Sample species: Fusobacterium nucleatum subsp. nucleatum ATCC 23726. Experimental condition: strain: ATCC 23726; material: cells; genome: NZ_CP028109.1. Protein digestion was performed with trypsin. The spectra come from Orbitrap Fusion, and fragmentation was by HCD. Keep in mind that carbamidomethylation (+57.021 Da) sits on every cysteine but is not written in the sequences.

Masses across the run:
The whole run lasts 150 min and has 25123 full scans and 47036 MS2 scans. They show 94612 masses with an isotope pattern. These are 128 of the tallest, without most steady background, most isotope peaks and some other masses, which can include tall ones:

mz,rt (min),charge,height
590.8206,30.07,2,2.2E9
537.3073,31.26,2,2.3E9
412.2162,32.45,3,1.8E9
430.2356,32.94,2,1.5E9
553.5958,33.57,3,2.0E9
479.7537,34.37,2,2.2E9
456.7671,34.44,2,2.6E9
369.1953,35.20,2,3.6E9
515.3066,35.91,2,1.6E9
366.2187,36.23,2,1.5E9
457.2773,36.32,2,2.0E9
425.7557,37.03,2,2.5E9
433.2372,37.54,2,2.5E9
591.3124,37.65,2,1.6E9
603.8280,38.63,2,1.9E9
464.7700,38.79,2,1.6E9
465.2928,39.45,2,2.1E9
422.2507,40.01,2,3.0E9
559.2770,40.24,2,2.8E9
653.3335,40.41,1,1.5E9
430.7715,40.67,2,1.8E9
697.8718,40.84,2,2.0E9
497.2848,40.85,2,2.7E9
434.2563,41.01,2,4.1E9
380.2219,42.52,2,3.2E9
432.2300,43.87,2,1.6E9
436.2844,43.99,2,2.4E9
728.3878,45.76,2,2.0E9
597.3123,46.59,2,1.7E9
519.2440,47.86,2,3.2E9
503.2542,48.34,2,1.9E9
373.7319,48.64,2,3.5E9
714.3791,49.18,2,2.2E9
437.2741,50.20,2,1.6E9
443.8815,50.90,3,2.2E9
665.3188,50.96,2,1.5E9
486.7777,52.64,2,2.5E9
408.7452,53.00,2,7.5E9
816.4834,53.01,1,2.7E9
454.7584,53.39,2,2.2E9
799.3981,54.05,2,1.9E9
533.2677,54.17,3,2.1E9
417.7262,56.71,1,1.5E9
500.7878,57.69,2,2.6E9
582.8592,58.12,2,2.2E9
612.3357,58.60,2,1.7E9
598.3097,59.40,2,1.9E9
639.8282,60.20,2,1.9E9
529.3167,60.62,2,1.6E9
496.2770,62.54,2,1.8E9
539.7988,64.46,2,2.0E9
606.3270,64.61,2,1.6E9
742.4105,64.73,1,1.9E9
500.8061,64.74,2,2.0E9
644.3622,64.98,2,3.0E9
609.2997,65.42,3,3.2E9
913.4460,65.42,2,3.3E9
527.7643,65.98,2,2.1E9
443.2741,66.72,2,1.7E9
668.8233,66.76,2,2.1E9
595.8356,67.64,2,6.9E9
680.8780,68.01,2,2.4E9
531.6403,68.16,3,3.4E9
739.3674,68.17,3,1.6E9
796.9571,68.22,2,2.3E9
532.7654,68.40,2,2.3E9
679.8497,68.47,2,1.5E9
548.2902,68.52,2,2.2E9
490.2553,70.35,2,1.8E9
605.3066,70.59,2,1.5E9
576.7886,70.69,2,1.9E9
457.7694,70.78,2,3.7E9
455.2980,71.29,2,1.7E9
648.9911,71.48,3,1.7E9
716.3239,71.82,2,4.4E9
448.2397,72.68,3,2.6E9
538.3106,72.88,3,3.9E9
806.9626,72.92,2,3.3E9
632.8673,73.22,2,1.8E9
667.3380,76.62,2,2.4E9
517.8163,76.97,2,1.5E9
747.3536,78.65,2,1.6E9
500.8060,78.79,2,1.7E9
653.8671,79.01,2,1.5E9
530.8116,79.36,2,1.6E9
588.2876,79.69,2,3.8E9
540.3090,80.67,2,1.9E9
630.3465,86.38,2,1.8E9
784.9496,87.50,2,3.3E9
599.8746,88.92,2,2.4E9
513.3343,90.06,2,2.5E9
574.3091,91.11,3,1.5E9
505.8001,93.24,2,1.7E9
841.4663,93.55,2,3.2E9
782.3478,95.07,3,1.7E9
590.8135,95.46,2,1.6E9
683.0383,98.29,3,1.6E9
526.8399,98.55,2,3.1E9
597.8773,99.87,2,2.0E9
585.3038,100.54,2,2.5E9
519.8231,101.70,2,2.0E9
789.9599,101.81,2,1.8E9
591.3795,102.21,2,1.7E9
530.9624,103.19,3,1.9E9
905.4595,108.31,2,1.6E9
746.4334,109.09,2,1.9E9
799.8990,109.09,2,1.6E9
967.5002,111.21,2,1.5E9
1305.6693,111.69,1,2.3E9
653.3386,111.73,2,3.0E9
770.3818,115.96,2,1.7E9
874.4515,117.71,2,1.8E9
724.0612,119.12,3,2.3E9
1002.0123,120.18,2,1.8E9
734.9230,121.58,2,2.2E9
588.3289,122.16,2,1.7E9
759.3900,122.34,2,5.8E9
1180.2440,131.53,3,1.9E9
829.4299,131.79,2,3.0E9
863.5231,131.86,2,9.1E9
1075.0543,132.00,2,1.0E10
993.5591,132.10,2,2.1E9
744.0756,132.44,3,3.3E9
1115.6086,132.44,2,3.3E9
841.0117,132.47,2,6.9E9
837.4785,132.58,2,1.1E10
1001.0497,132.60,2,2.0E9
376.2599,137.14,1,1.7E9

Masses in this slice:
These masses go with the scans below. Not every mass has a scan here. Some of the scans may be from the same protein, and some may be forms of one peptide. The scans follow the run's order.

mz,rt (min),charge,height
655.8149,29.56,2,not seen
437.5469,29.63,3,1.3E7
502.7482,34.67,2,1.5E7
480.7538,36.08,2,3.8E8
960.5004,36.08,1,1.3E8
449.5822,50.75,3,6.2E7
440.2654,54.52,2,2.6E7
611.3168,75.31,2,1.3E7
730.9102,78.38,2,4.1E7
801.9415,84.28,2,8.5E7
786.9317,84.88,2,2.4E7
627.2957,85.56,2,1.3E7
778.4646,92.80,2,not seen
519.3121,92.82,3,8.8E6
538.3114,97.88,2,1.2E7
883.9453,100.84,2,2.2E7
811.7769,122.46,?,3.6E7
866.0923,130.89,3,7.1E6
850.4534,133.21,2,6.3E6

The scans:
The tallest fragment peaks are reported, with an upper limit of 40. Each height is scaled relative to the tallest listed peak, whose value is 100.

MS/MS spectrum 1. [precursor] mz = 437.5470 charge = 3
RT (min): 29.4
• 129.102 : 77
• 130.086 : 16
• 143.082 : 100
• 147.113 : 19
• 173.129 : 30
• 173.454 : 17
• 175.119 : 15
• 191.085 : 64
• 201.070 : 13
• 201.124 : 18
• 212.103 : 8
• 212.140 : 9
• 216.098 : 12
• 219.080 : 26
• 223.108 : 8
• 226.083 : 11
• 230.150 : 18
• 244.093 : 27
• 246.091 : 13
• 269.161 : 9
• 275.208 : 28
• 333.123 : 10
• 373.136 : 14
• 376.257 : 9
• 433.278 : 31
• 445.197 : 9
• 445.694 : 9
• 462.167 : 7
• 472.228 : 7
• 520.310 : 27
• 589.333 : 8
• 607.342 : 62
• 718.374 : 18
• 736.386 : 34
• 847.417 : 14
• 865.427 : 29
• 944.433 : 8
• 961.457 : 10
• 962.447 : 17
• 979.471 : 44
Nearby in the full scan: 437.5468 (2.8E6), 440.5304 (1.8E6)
Rank 1: ISMNEESSGTKK
Estimated confidence: 0.99
Competing matches: none
Annotated peaks: 129.102 -> y1-H2O, 191.085 -> SM-CO internal, 607.342 -> y6, 979.471 -> y9, 736.386 -> y7, 433.278 -> y4, 173.129 -> a2, 865.427 -> y8, 275.208 -> y2, 244.093 -> NE internal, 520.310 -> y5, 219.080 -> SM internal, 147.113 -> y1, 201.124 -> b2, 230.150 -> TK internal, 718.374 -> y7-H2O, 962.447 -> y9-NH3, 130.086 -> y1-NH3, 373.136 -> NEE internal, 847.417 -> y8-H2O, 201.070 -> SM-H2O internal, 246.091 -> MN internal, 216.098 -> NE-CO internal, 226.083 -> NE-H2O internal, 961.457 -> y9-H2O, 333.123 -> SMN internal, 376.257 -> y3, 212.140 -> TK-H2O internal, 589.333 -> y6-H2O, 462.167 -> SMNE internal

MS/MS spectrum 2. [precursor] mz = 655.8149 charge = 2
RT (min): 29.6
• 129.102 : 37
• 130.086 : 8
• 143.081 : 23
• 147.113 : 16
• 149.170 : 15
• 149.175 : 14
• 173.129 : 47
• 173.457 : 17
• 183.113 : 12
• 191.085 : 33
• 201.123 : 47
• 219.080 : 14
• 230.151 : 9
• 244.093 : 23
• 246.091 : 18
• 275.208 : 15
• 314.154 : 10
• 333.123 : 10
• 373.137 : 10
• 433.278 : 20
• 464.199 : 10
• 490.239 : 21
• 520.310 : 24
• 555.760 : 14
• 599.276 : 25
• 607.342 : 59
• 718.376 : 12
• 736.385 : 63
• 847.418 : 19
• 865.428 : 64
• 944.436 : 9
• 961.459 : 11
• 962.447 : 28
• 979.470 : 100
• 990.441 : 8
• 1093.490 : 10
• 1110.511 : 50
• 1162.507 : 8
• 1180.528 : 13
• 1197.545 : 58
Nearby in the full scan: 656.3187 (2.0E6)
The same neutral mass as scan 1, in a different charge state and at about the same time. Recurring here: scan 1's y1, y2, y4, y5, y6, y7, y8 and y9.
Rank 1: ISMNEESSGTKK
Estimated confidence: 0.99
Competing matches: none
Annotated peaks: 979.470 -> y9, 865.428 -> y8, 736.385 -> y7, 607.342 -> y6, 1197.545 -> y11, 1110.511 -> y10, 173.129 -> a2, 201.123 -> b2, 129.102 -> y1-H2O, 191.085 -> SM-CO internal, 962.447 -> y9-NH3, 599.276 -> y11^2, 520.310 -> y5, 244.093 -> NE internal, 490.239 -> y9^2, 433.278 -> y4, 847.418 -> y8-H2O, 246.091 -> MN internal, 147.113 -> y1, 275.208 -> y2, 555.760 -> y10^2, 219.080 -> SM internal, 183.113 -> b2-H2O, 718.376 -> y7-H2O, 961.459 -> y9-H2O, 333.123 -> SMN internal, 373.137 -> NEE internal, 314.154 -> b3-H2O, 1093.490 -> y10-NH3, 230.151 -> TK internal, 130.086 -> y1-NH3

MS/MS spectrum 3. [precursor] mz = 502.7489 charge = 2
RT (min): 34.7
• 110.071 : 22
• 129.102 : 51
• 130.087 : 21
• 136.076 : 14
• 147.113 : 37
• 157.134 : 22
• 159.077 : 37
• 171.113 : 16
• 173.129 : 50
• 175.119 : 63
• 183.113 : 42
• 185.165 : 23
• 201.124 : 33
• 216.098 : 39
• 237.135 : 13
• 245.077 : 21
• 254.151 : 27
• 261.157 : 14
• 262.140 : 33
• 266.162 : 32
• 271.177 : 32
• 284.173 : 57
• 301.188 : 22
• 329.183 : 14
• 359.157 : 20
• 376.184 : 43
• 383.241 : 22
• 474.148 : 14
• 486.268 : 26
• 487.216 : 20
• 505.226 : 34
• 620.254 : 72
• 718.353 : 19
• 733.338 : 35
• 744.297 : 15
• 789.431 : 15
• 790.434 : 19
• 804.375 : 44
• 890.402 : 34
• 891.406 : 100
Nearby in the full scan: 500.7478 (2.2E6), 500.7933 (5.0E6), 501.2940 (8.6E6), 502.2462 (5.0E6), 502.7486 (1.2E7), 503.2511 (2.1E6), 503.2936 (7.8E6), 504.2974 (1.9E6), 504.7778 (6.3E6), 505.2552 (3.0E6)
Rank 1: ISAIDENDK
Estimated confidence: 0.99
Competing matches: none
Annotated peaks: 891.406 -> y8, 620.254 -> y5, 129.102 -> y1-H2O, 173.129 -> a2, 804.375 -> y7, 376.184 -> y3, 183.113 -> b2-H2O, 147.113 -> y1, 159.077 -> SA internal, 733.338 -> y6, 505.226 -> y4, 262.140 -> y2, 201.124 -> b2, 254.151 -> b3-H2O, 245.077 -> DE internal, 130.087 -> y1-NH3, 487.216 -> y4-H2O, 359.157 -> y3-NH3, 474.148 -> DEND internal

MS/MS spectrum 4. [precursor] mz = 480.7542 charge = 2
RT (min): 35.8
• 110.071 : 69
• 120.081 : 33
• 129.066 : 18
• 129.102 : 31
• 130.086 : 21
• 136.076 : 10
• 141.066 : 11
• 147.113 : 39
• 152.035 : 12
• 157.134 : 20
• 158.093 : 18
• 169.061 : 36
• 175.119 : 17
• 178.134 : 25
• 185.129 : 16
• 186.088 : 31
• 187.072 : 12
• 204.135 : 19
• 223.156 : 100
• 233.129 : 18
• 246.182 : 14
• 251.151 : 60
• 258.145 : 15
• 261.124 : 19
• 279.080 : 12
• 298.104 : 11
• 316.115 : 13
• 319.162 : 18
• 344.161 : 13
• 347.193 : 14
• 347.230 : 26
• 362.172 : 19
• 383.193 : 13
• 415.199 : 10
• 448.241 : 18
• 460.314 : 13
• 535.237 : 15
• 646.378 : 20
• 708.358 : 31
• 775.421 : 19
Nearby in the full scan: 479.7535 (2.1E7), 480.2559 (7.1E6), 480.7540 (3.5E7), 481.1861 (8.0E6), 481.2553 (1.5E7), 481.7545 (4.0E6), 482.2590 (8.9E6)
Rank 1: IALQSEDGK
Estimated confidence: 0.90
Competing matches: none
Annotated peaks: 147.113 -> y1, 129.102 -> y1-H2O, 130.086 -> y1-NH3, 157.134 -> a2, 204.135 -> y2, 319.162 -> y3, 185.129 -> b2, 535.237 -> y5
Looks chimeric with: GQEGEITVK, 2+, precursor 480.75. Ions: 186.088 -> b2, 246.182 -> y2, 347.230 -> y3, 460.314 -> y4, 646.378 -> y6, 775.421 -> y7

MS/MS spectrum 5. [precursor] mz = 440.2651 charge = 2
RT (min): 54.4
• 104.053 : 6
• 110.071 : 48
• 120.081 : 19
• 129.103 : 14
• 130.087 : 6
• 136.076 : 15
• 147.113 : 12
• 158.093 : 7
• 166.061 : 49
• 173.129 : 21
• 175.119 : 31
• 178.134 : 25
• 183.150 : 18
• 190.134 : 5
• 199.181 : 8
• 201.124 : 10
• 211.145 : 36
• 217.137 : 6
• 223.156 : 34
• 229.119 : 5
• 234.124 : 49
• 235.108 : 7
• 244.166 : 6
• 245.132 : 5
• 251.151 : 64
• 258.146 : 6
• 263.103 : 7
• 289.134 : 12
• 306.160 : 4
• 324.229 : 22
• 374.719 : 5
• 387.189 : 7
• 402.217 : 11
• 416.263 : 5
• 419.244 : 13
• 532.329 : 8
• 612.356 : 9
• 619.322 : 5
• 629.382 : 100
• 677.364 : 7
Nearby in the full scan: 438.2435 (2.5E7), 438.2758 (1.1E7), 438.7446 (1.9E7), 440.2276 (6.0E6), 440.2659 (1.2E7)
Rank 1: LHPLLMR
Estimated confidence: 0.99
Competing matches: none
Annotated peaks: 629.382 -> y5, 251.151 -> b2, 110.071 -> imm H, 211.145 -> PL internal, 223.156 -> a2, 175.119 -> y1, 324.229 -> PLL internal, 183.150 -> PL-CO internal, 419.244 -> y3, 289.134 -> y2-NH3, 402.217 -> y3-NH3, 612.356 -> y5-NH3, 532.329 -> y4, 158.093 -> y1-NH3, 217.137 -> LM-CO internal, 104.053 -> imm M, 245.132 -> LM internal, 306.160 -> y2

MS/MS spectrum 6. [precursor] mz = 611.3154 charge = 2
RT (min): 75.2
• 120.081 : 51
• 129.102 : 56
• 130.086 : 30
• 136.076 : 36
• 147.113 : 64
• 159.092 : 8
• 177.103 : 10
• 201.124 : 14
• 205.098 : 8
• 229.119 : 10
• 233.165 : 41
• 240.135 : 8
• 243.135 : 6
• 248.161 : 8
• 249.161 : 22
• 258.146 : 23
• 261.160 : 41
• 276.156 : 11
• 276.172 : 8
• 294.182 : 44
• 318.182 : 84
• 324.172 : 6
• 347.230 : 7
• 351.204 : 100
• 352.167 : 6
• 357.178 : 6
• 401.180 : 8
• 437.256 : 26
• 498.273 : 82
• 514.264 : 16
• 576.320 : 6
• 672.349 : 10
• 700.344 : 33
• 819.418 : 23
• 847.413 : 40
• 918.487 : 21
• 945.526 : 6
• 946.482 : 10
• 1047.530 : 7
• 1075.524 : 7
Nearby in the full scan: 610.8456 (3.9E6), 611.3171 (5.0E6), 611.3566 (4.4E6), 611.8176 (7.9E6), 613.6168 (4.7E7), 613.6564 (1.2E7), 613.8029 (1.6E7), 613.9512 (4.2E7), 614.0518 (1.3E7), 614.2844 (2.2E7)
Rank 1: RDEIWFVEK
Estimated confidence: 0.99
Competing matches: none
Annotated peaks: 147.113 -> y1, 129.102 -> y1-H2O, 120.081 -> imm F, 847.413 -> b6, 700.344 -> b5, 130.086 -> y1-NH3, 258.146 -> y2-H2O, 819.418 -> a6, 918.487 -> a7, 514.264 -> b4, 276.156 -> y2, 946.482 -> b7, 672.349 -> a5, 159.092 -> imm W, 401.180 -> b3, 1047.530 -> a8, 1075.524 -> b8

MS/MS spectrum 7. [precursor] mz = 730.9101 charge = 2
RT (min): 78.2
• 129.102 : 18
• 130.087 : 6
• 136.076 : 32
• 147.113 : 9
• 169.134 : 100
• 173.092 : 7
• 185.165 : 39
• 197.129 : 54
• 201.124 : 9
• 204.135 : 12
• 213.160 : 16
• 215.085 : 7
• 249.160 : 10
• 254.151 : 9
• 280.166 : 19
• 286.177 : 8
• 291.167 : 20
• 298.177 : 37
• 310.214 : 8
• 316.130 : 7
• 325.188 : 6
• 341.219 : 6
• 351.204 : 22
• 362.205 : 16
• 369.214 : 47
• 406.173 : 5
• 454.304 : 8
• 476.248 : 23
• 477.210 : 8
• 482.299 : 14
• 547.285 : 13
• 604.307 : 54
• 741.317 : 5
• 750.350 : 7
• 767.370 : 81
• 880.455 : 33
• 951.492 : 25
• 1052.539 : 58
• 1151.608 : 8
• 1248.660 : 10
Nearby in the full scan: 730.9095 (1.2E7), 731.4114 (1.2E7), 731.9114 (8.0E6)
Rank 1: VLPVTAIYGANASGK
Estimated confidence: 0.99
Competing matches: none
Annotated peaks: 169.134 -> PV-CO internal, 767.370 -> y8, 1052.539 -> y11, 197.129 -> PV internal, 604.307 -> y7, 369.214 -> PVTA internal, 185.165 -> a2, 298.177 -> PVT internal, 880.455 -> y9, 136.076 -> imm Y, 951.492 -> y10, 476.248 -> y5, 291.167 -> y3, 280.166 -> PVT-H2O internal, 129.102 -> y1-H2O, 213.160 -> b2, 362.205 -> y4, 482.299 -> PVTAI internal, 547.285 -> y6, 204.135 -> y2, 1248.660 -> y13, 147.113 -> y1, 201.124 -> VT internal, 286.177 -> TAI internal, 310.214 -> b3, 1151.608 -> y12, 750.350 -> y8-NH3, 173.092 -> TA internal, 130.087 -> y1-NH3, 406.173 -> YGAN internal

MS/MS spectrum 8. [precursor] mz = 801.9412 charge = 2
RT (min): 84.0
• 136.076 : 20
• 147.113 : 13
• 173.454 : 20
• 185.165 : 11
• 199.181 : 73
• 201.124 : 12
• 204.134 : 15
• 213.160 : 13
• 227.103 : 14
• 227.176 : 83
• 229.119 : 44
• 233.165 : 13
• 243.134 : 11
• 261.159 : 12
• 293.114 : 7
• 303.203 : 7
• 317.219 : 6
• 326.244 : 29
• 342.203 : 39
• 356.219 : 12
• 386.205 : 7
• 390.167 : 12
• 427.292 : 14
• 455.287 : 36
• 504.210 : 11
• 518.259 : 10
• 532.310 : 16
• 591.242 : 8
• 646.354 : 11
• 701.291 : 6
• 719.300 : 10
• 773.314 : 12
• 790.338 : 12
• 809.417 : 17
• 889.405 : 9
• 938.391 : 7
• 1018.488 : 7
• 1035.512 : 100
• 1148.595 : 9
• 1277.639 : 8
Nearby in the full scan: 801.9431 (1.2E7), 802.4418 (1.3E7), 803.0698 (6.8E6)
Rank 1: IIVEIPEYNSQAVK
Estimated confidence: 0.99
Competing matches: none
Annotated peaks: 1035.512 -> y9, 227.176 -> b2, 199.181 -> a2, 229.119 -> VE internal, 342.203 -> IVE internal, 455.287 -> b4, 326.244 -> b3, 136.076 -> imm Y, 809.417 -> y7, 532.310 -> y5, 227.103 -> PE internal, 427.292 -> a4, 213.160 -> IV internal, 147.113 -> y1, 201.124 -> VE-CO internal, 390.167 -> PEY internal, 185.165 -> IV-CO internal, 243.134 -> EI internal, 504.210 -> PEYN internal, 646.354 -> y6, 719.300 -> PEYNSQ internal, 518.259 -> y9^2, 1148.595 -> y10, 591.242 -> PEYNS internal, 1277.639 -> y11, 386.205 -> SQAV internal, 1018.488 -> y9-NH3, 293.114 -> EY internal, 317.219 -> y3

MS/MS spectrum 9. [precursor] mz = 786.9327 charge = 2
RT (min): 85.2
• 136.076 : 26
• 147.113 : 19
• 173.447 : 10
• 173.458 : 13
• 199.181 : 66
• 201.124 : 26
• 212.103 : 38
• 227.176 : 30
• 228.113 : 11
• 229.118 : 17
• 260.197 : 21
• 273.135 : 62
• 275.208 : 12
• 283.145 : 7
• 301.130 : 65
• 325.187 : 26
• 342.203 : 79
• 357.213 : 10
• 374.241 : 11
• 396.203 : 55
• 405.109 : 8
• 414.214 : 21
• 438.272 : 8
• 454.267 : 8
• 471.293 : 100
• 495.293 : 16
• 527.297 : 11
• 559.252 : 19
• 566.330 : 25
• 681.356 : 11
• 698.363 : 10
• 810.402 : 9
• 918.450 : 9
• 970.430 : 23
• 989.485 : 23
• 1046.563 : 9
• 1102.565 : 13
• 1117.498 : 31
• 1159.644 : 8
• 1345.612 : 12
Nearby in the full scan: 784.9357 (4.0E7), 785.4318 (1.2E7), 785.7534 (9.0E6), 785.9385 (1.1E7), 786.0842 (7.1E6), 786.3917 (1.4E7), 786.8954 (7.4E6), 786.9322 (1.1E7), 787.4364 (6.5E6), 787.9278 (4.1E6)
Rank 1: HYLLGNYGAIPNLK
Estimated confidence: 0.99
Competing matches: none
Annotated peaks: 471.293 -> y4, 301.130 -> b2, 273.135 -> a2, 396.203 -> b3-H2O, 212.103 -> PN internal, 325.187 -> IPN internal, 136.076 -> imm Y, 989.485 -> b9, 414.214 -> b3, 260.197 -> y2, 147.113 -> y1, 1102.565 -> b10, 527.297 -> b4, 374.241 -> y3, 357.213 -> y3-NH3, 698.363 -> b6, 918.450 -> b8, 1046.563 -> y10, 454.267 -> y4-NH3, 1159.644 -> y11
Looks chimeric with: LLDIFCEDAGYKK, 2+, precursor 786.39. Ions: 227.176 -> b2, 275.208 -> y2, 342.203 -> b3, 438.272 -> y3, 495.293 -> y4, 566.330 -> y5, 681.356 -> y6, 810.402 -> y7, 970.430 -> y8, 1117.498 -> y9, 1345.612 -> y11

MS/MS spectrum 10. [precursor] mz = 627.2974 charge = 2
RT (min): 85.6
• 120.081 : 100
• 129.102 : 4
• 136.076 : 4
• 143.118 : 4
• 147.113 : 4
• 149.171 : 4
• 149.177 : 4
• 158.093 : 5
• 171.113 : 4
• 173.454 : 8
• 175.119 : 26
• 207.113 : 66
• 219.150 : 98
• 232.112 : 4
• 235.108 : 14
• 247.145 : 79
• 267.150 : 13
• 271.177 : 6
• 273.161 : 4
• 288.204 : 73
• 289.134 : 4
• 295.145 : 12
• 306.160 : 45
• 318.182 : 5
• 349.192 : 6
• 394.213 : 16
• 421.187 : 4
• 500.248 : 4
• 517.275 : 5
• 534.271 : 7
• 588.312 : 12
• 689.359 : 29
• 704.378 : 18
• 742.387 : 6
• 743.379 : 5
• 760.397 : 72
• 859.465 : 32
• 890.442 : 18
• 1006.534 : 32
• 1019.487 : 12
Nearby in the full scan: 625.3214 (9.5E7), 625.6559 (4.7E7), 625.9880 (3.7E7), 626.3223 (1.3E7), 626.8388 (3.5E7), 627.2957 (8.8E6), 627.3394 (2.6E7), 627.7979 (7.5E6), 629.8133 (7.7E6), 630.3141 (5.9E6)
Rank 1: SFEGEGILDMR
Estimated confidence: 0.99
Competing matches: none
Annotated peaks: 120.081 -> imm F, 207.113 -> a2, 306.160 -> y2, 175.119 -> y1, 890.442 -> y8, 704.378 -> y6, 235.108 -> b2, 1019.487 -> y9, 534.271 -> y4, 158.093 -> y1-NH3, 421.187 -> y3, 289.134 -> y2-NH3
Looks chimeric with: VFFVATANDLR, 2+, precursor 626.84. Ions: 247.145 -> b2, 288.204 -> y2, 394.213 -> b3, 517.275 -> y4, 588.312 -> y5, 689.359 -> y6, 760.397 -> y7, 859.465 -> y8, 1006.534 -> y9

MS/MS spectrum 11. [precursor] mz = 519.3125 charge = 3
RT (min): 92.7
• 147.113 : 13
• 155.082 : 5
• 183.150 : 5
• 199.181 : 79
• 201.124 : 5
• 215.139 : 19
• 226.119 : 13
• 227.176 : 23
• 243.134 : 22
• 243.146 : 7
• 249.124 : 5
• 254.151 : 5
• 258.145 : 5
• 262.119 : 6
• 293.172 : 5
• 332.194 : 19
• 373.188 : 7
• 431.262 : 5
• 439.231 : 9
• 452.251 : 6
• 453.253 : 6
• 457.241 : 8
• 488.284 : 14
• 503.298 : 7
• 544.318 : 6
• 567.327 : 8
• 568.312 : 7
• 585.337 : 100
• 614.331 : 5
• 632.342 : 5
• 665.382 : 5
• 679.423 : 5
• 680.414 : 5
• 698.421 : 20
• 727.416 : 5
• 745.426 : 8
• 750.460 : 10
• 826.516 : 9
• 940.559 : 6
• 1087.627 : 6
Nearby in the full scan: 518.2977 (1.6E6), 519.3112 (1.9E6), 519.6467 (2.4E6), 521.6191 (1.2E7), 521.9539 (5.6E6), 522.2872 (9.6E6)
Rank 1: LILEFNKLPGVGQK
Estimated confidence: 0.99
Competing matches: none
Annotated peaks: 585.337 -> y6, 199.181 -> a2, 227.176 -> b2, 243.134 -> LE internal, 698.421 -> y7, 332.194 -> y3, 215.139 -> LE-CO internal, 488.284 -> y5, 147.113 -> y1, 826.516 -> y8, 439.231 -> PGVGQ internal, 243.146 -> NK internal, 568.312 -> y6-NH3, 503.298 -> FNKL internal, 262.119 -> FN internal, 1087.627 -> y10, 940.559 -> y9, 544.318 -> y10^2, 258.145 -> y2-NH3, 431.262 -> y4, 293.172 -> y6^2, 665.382 -> y12^2, 254.151 -> PGV internal, 155.082 -> PG internal

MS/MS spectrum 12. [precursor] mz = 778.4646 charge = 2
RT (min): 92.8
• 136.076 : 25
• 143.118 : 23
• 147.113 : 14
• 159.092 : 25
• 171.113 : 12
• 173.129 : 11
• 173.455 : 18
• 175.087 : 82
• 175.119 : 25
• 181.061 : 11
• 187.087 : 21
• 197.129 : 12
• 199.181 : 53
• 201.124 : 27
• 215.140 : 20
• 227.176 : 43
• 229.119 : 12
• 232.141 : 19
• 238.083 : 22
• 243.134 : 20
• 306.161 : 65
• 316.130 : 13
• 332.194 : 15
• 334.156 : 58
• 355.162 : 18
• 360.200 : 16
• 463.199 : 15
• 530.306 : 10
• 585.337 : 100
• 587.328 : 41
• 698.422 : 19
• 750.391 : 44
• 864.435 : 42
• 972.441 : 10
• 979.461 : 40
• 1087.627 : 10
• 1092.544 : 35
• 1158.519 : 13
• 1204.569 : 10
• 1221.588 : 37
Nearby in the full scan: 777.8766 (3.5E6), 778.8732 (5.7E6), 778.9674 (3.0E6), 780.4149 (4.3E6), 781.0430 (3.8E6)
The same neutral mass as scan 11, in a different charge state and at about the same time. The peaks in common include scan 11's b2, y1, y3, y6, y7 and y10.
Rank 1: LILEFNKLPGVGQK
Estimated confidence: 0.90
Competing matches: none
Annotated peaks: 585.337 -> y6, 199.181 -> a2, 227.176 -> b2, 698.422 -> y7, 332.194 -> y3, 147.113 -> y1, 1087.627 -> y10

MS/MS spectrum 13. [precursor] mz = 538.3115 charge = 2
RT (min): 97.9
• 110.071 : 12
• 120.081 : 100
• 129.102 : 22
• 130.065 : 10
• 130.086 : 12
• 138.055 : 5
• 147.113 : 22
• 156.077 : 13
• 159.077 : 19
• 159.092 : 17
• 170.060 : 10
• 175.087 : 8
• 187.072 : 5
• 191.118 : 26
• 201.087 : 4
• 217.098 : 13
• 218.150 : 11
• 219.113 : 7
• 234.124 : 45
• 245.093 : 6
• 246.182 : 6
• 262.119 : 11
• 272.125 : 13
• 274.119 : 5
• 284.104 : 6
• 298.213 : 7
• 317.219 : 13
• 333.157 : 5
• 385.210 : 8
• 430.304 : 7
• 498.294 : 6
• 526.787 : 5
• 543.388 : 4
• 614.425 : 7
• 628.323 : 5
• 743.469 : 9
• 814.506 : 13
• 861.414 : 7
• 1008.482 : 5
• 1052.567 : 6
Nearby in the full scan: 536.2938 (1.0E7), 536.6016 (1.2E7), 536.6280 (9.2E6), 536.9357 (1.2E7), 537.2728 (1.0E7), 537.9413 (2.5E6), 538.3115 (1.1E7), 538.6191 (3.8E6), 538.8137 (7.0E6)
Rank 1: NFAEALLAVK
Estimated confidence: 0.99
Competing matches: none
Annotated peaks: 120.081 -> imm F, 234.124 -> a2, 191.118 -> FA-CO internal, 147.113 -> y1, 129.102 -> y1-H2O, 814.506 -> y8, 272.125 -> AEA internal, 317.219 -> y3, 130.086 -> y1-NH3, 262.119 -> b2, 743.469 -> y7, 385.210 -> AEAL internal, 430.304 -> y4, 614.425 -> y6, 219.113 -> FA internal, 298.213 -> ALL internal, 246.182 -> y2, 245.093 -> b2-NH3, 333.157 -> b3, 201.087 -> AE internal, 543.388 -> y5

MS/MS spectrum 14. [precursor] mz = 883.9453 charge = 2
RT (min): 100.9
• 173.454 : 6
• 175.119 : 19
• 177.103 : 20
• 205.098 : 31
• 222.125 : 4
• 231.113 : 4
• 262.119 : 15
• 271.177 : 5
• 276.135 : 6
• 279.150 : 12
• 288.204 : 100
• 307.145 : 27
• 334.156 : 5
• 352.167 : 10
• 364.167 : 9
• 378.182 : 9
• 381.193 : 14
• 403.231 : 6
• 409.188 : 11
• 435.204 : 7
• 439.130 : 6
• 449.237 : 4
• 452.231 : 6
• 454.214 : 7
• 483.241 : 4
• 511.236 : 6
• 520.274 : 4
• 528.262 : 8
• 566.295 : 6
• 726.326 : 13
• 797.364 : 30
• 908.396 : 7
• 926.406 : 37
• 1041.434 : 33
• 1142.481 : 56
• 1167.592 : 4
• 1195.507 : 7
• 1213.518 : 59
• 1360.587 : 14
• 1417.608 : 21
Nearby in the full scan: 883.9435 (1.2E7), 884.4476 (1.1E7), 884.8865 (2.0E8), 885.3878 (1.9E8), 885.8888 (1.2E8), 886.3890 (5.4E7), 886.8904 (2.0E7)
Rank 1: IDNSGILEEYLASNTK
Estimated confidence: 0.60
Competing matches: none
Annotated peaks: 520.274 -> y5, 1167.592 -> y10, 449.237 -> y4
Looks chimeric with: FGFGFATDEACYDIR, 2+, precursor 884.89. Ions: 175.119 -> y1, 205.098 -> b2, 288.204 -> y2, 352.167 -> b3, 403.231 -> y3, 409.188 -> b4, 566.295 -> y4, 726.326 -> y5, 797.364 -> y6, 926.406 -> y7, 1041.434 -> y8, 1142.481 -> y9, 1213.518 -> y10, 1360.587 -> y11, 1417.608 -> y12

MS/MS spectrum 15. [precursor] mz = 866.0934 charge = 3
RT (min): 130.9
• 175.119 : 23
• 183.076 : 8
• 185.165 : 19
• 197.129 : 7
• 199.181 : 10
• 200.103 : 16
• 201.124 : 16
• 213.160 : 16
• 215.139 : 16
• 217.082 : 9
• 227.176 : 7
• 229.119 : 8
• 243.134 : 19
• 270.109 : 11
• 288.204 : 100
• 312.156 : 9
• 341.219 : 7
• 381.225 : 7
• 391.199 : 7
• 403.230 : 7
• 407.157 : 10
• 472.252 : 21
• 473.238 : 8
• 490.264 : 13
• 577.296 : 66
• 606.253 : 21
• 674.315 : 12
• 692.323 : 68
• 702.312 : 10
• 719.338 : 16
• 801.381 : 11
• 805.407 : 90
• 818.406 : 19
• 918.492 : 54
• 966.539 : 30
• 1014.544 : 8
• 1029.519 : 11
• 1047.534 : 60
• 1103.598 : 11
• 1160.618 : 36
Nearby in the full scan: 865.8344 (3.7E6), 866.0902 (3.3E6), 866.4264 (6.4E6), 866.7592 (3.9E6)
Rank 1: AQENYLVDTDSSLLEIIDSSDLR
Estimated confidence: 0.99
Competing matches: none
Annotated peaks: 288.204 -> y2, 805.407 -> y7, 692.323 -> y6, 577.296 -> y5, 1047.534 -> y9, 918.492 -> y8, 1160.618 -> y10, 175.119 -> y1, 606.253 -> b5, 472.252 -> y4-H2O, 243.134 -> LE internal, 818.406 -> b7, 185.165 -> LV-CO internal, 200.103 -> b2, 719.338 -> b6, 213.160 -> LV internal, 215.139 -> LE-CO internal, 201.124 -> SL internal, 490.264 -> y4, 674.315 -> y6-H2O, 1029.519 -> y9-H2O, 801.381 -> b7-NH3, 199.181 -> LL-CO internal, 407.157 -> ENY internal, 702.312 -> b6-NH3, 217.082 -> DT internal, 229.119 -> ID internal, 183.076 -> b2-NH3, 473.238 -> y4-NH3, 227.176 -> LL internal, 391.199 -> NYL internal, 403.230 -> y3

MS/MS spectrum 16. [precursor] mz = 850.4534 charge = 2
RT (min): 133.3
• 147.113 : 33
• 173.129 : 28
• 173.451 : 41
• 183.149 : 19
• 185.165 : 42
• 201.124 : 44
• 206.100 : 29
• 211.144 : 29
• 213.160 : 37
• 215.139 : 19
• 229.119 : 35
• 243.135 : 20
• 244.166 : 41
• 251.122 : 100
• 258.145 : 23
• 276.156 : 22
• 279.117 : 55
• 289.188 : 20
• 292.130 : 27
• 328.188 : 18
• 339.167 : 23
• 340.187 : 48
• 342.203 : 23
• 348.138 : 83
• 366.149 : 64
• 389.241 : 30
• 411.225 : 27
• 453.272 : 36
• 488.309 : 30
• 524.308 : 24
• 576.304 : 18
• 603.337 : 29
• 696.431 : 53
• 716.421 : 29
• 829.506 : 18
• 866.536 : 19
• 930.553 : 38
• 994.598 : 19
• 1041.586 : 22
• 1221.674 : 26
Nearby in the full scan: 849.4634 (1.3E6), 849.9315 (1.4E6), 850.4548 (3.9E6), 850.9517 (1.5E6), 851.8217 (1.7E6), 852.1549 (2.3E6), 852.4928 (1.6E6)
Rank 1: MFSLYQTLLDVLEK
Estimated confidence: 0.99
Competing matches: none
Annotated peaks: 251.122 -> a2, 348.138 -> b3-H2O, 366.149 -> b3, 279.117 -> b2, 201.124 -> SL internal, 930.553 -> y8, 229.119 -> LD internal, 147.113 -> y1, 389.241 -> y3, 488.309 -> y4, 716.421 -> y6, 603.337 -> y5, 173.129 -> SL-CO internal, 292.130 -> YQ internal, 1221.674 -> y10, 258.145 -> y2-H2O, 1041.586 -> y9-NH3, 276.156 -> y2, 243.135 -> LE internal, 215.139 -> TL internal, 328.188 -> LDV internal, 829.506 -> y7
Looks chimeric with: IVEYALEAGANIIVTGAGLPLELPK, 3+, precursor 851.15. Ions: 213.160 -> b2, 244.166 -> y2, 342.203 -> b3, 576.304 -> b5, 696.431 -> y6, 866.536 -> y8, 994.598 -> y10

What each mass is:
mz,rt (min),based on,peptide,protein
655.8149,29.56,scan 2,ISMNEESSGTKK,ATPase AAA-type core domain-containing protein (D5RD46)
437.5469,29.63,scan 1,ISMNEESSGTKK,ATPase AAA-type core domain-containing protein (D5RD46)
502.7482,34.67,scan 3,ISAIDENDK,ATPase AAA-type core domain-containing protein (D5RD46)
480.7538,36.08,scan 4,IALQSEDGK,"Efflux transporter, RND family, MFP subunit (D5RDQ8) (or a close relative)"
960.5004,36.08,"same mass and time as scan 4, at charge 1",IALQSEDGK,"Efflux transporter, RND family, MFP subunit (D5RDQ8) (or a close relative)"
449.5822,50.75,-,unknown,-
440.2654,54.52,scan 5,LHPLLMR,ATPase AAA-type core domain-containing protein (D5RD46)
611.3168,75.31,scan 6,RDEIWFVEK,ATPase AAA-type core domain-containing protein (D5RD46)
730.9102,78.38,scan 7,VLPVTAIYGANASGK,ATPase AAA-type core domain-containing protein (D5RD46)
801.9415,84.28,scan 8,IIVEIPEYNSQAVK,"Efflux transporter, RND family, MFP subunit (D5RDQ8)"
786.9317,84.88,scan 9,HYLLGNYGAIPNLK,ATPase AAA-type core domain-containing protein (D5RD46)
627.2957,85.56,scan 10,SFEGEGILDMR,ATPase AAA-type core domain-containing protein (D5RD46)
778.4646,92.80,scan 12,LILEFNKLPGVGQK,recR
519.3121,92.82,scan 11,LILEFNKLPGVGQK,recR
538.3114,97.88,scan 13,NFAEALLAVK,recR
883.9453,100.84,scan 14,IDNSGILEEYLASNTK (uncertain),"ATPase AAA-type core domain-containing protein (D5RD46), if the peptide is right"
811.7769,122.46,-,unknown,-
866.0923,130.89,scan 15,AQENYLVDTDSSLLEIIDSSDLR,"Efflux transporter, RND family, MFP subunit (D5RDQ8)"
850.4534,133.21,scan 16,MFSLYQTLLDVLEK,ATPase AAA-type core domain-containing protein (D5RD46)

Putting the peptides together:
- Scans 1, 2, 3, 5, 6, 7, 9, 10 and 16: 8 peptides of ATPase AAA-type core domain-containing protein (HMPREF0397_1131, D5RD46). These scans cover residues 12-22, 41-55, 256-264, 284-309, 322-328, 363-371 and 401-414 of its 420 residues. Scan 14 may belong here too.
- Scans 4, 8 and 15: 3 peptides of Efflux transporter, RND family, MFP subunit (HMPREF0397_1343, D5RDQ8). These scans cover residues 180-216 and 293-301 of its 380 residues. 1 of the peptides could also come from a close relative.
- Scans 11, 12 and 13: 2 peptides of Recombination protein RecR (recR, Q8RG96). These scans cover residues 9-22 and 41-50 of its 197 residues.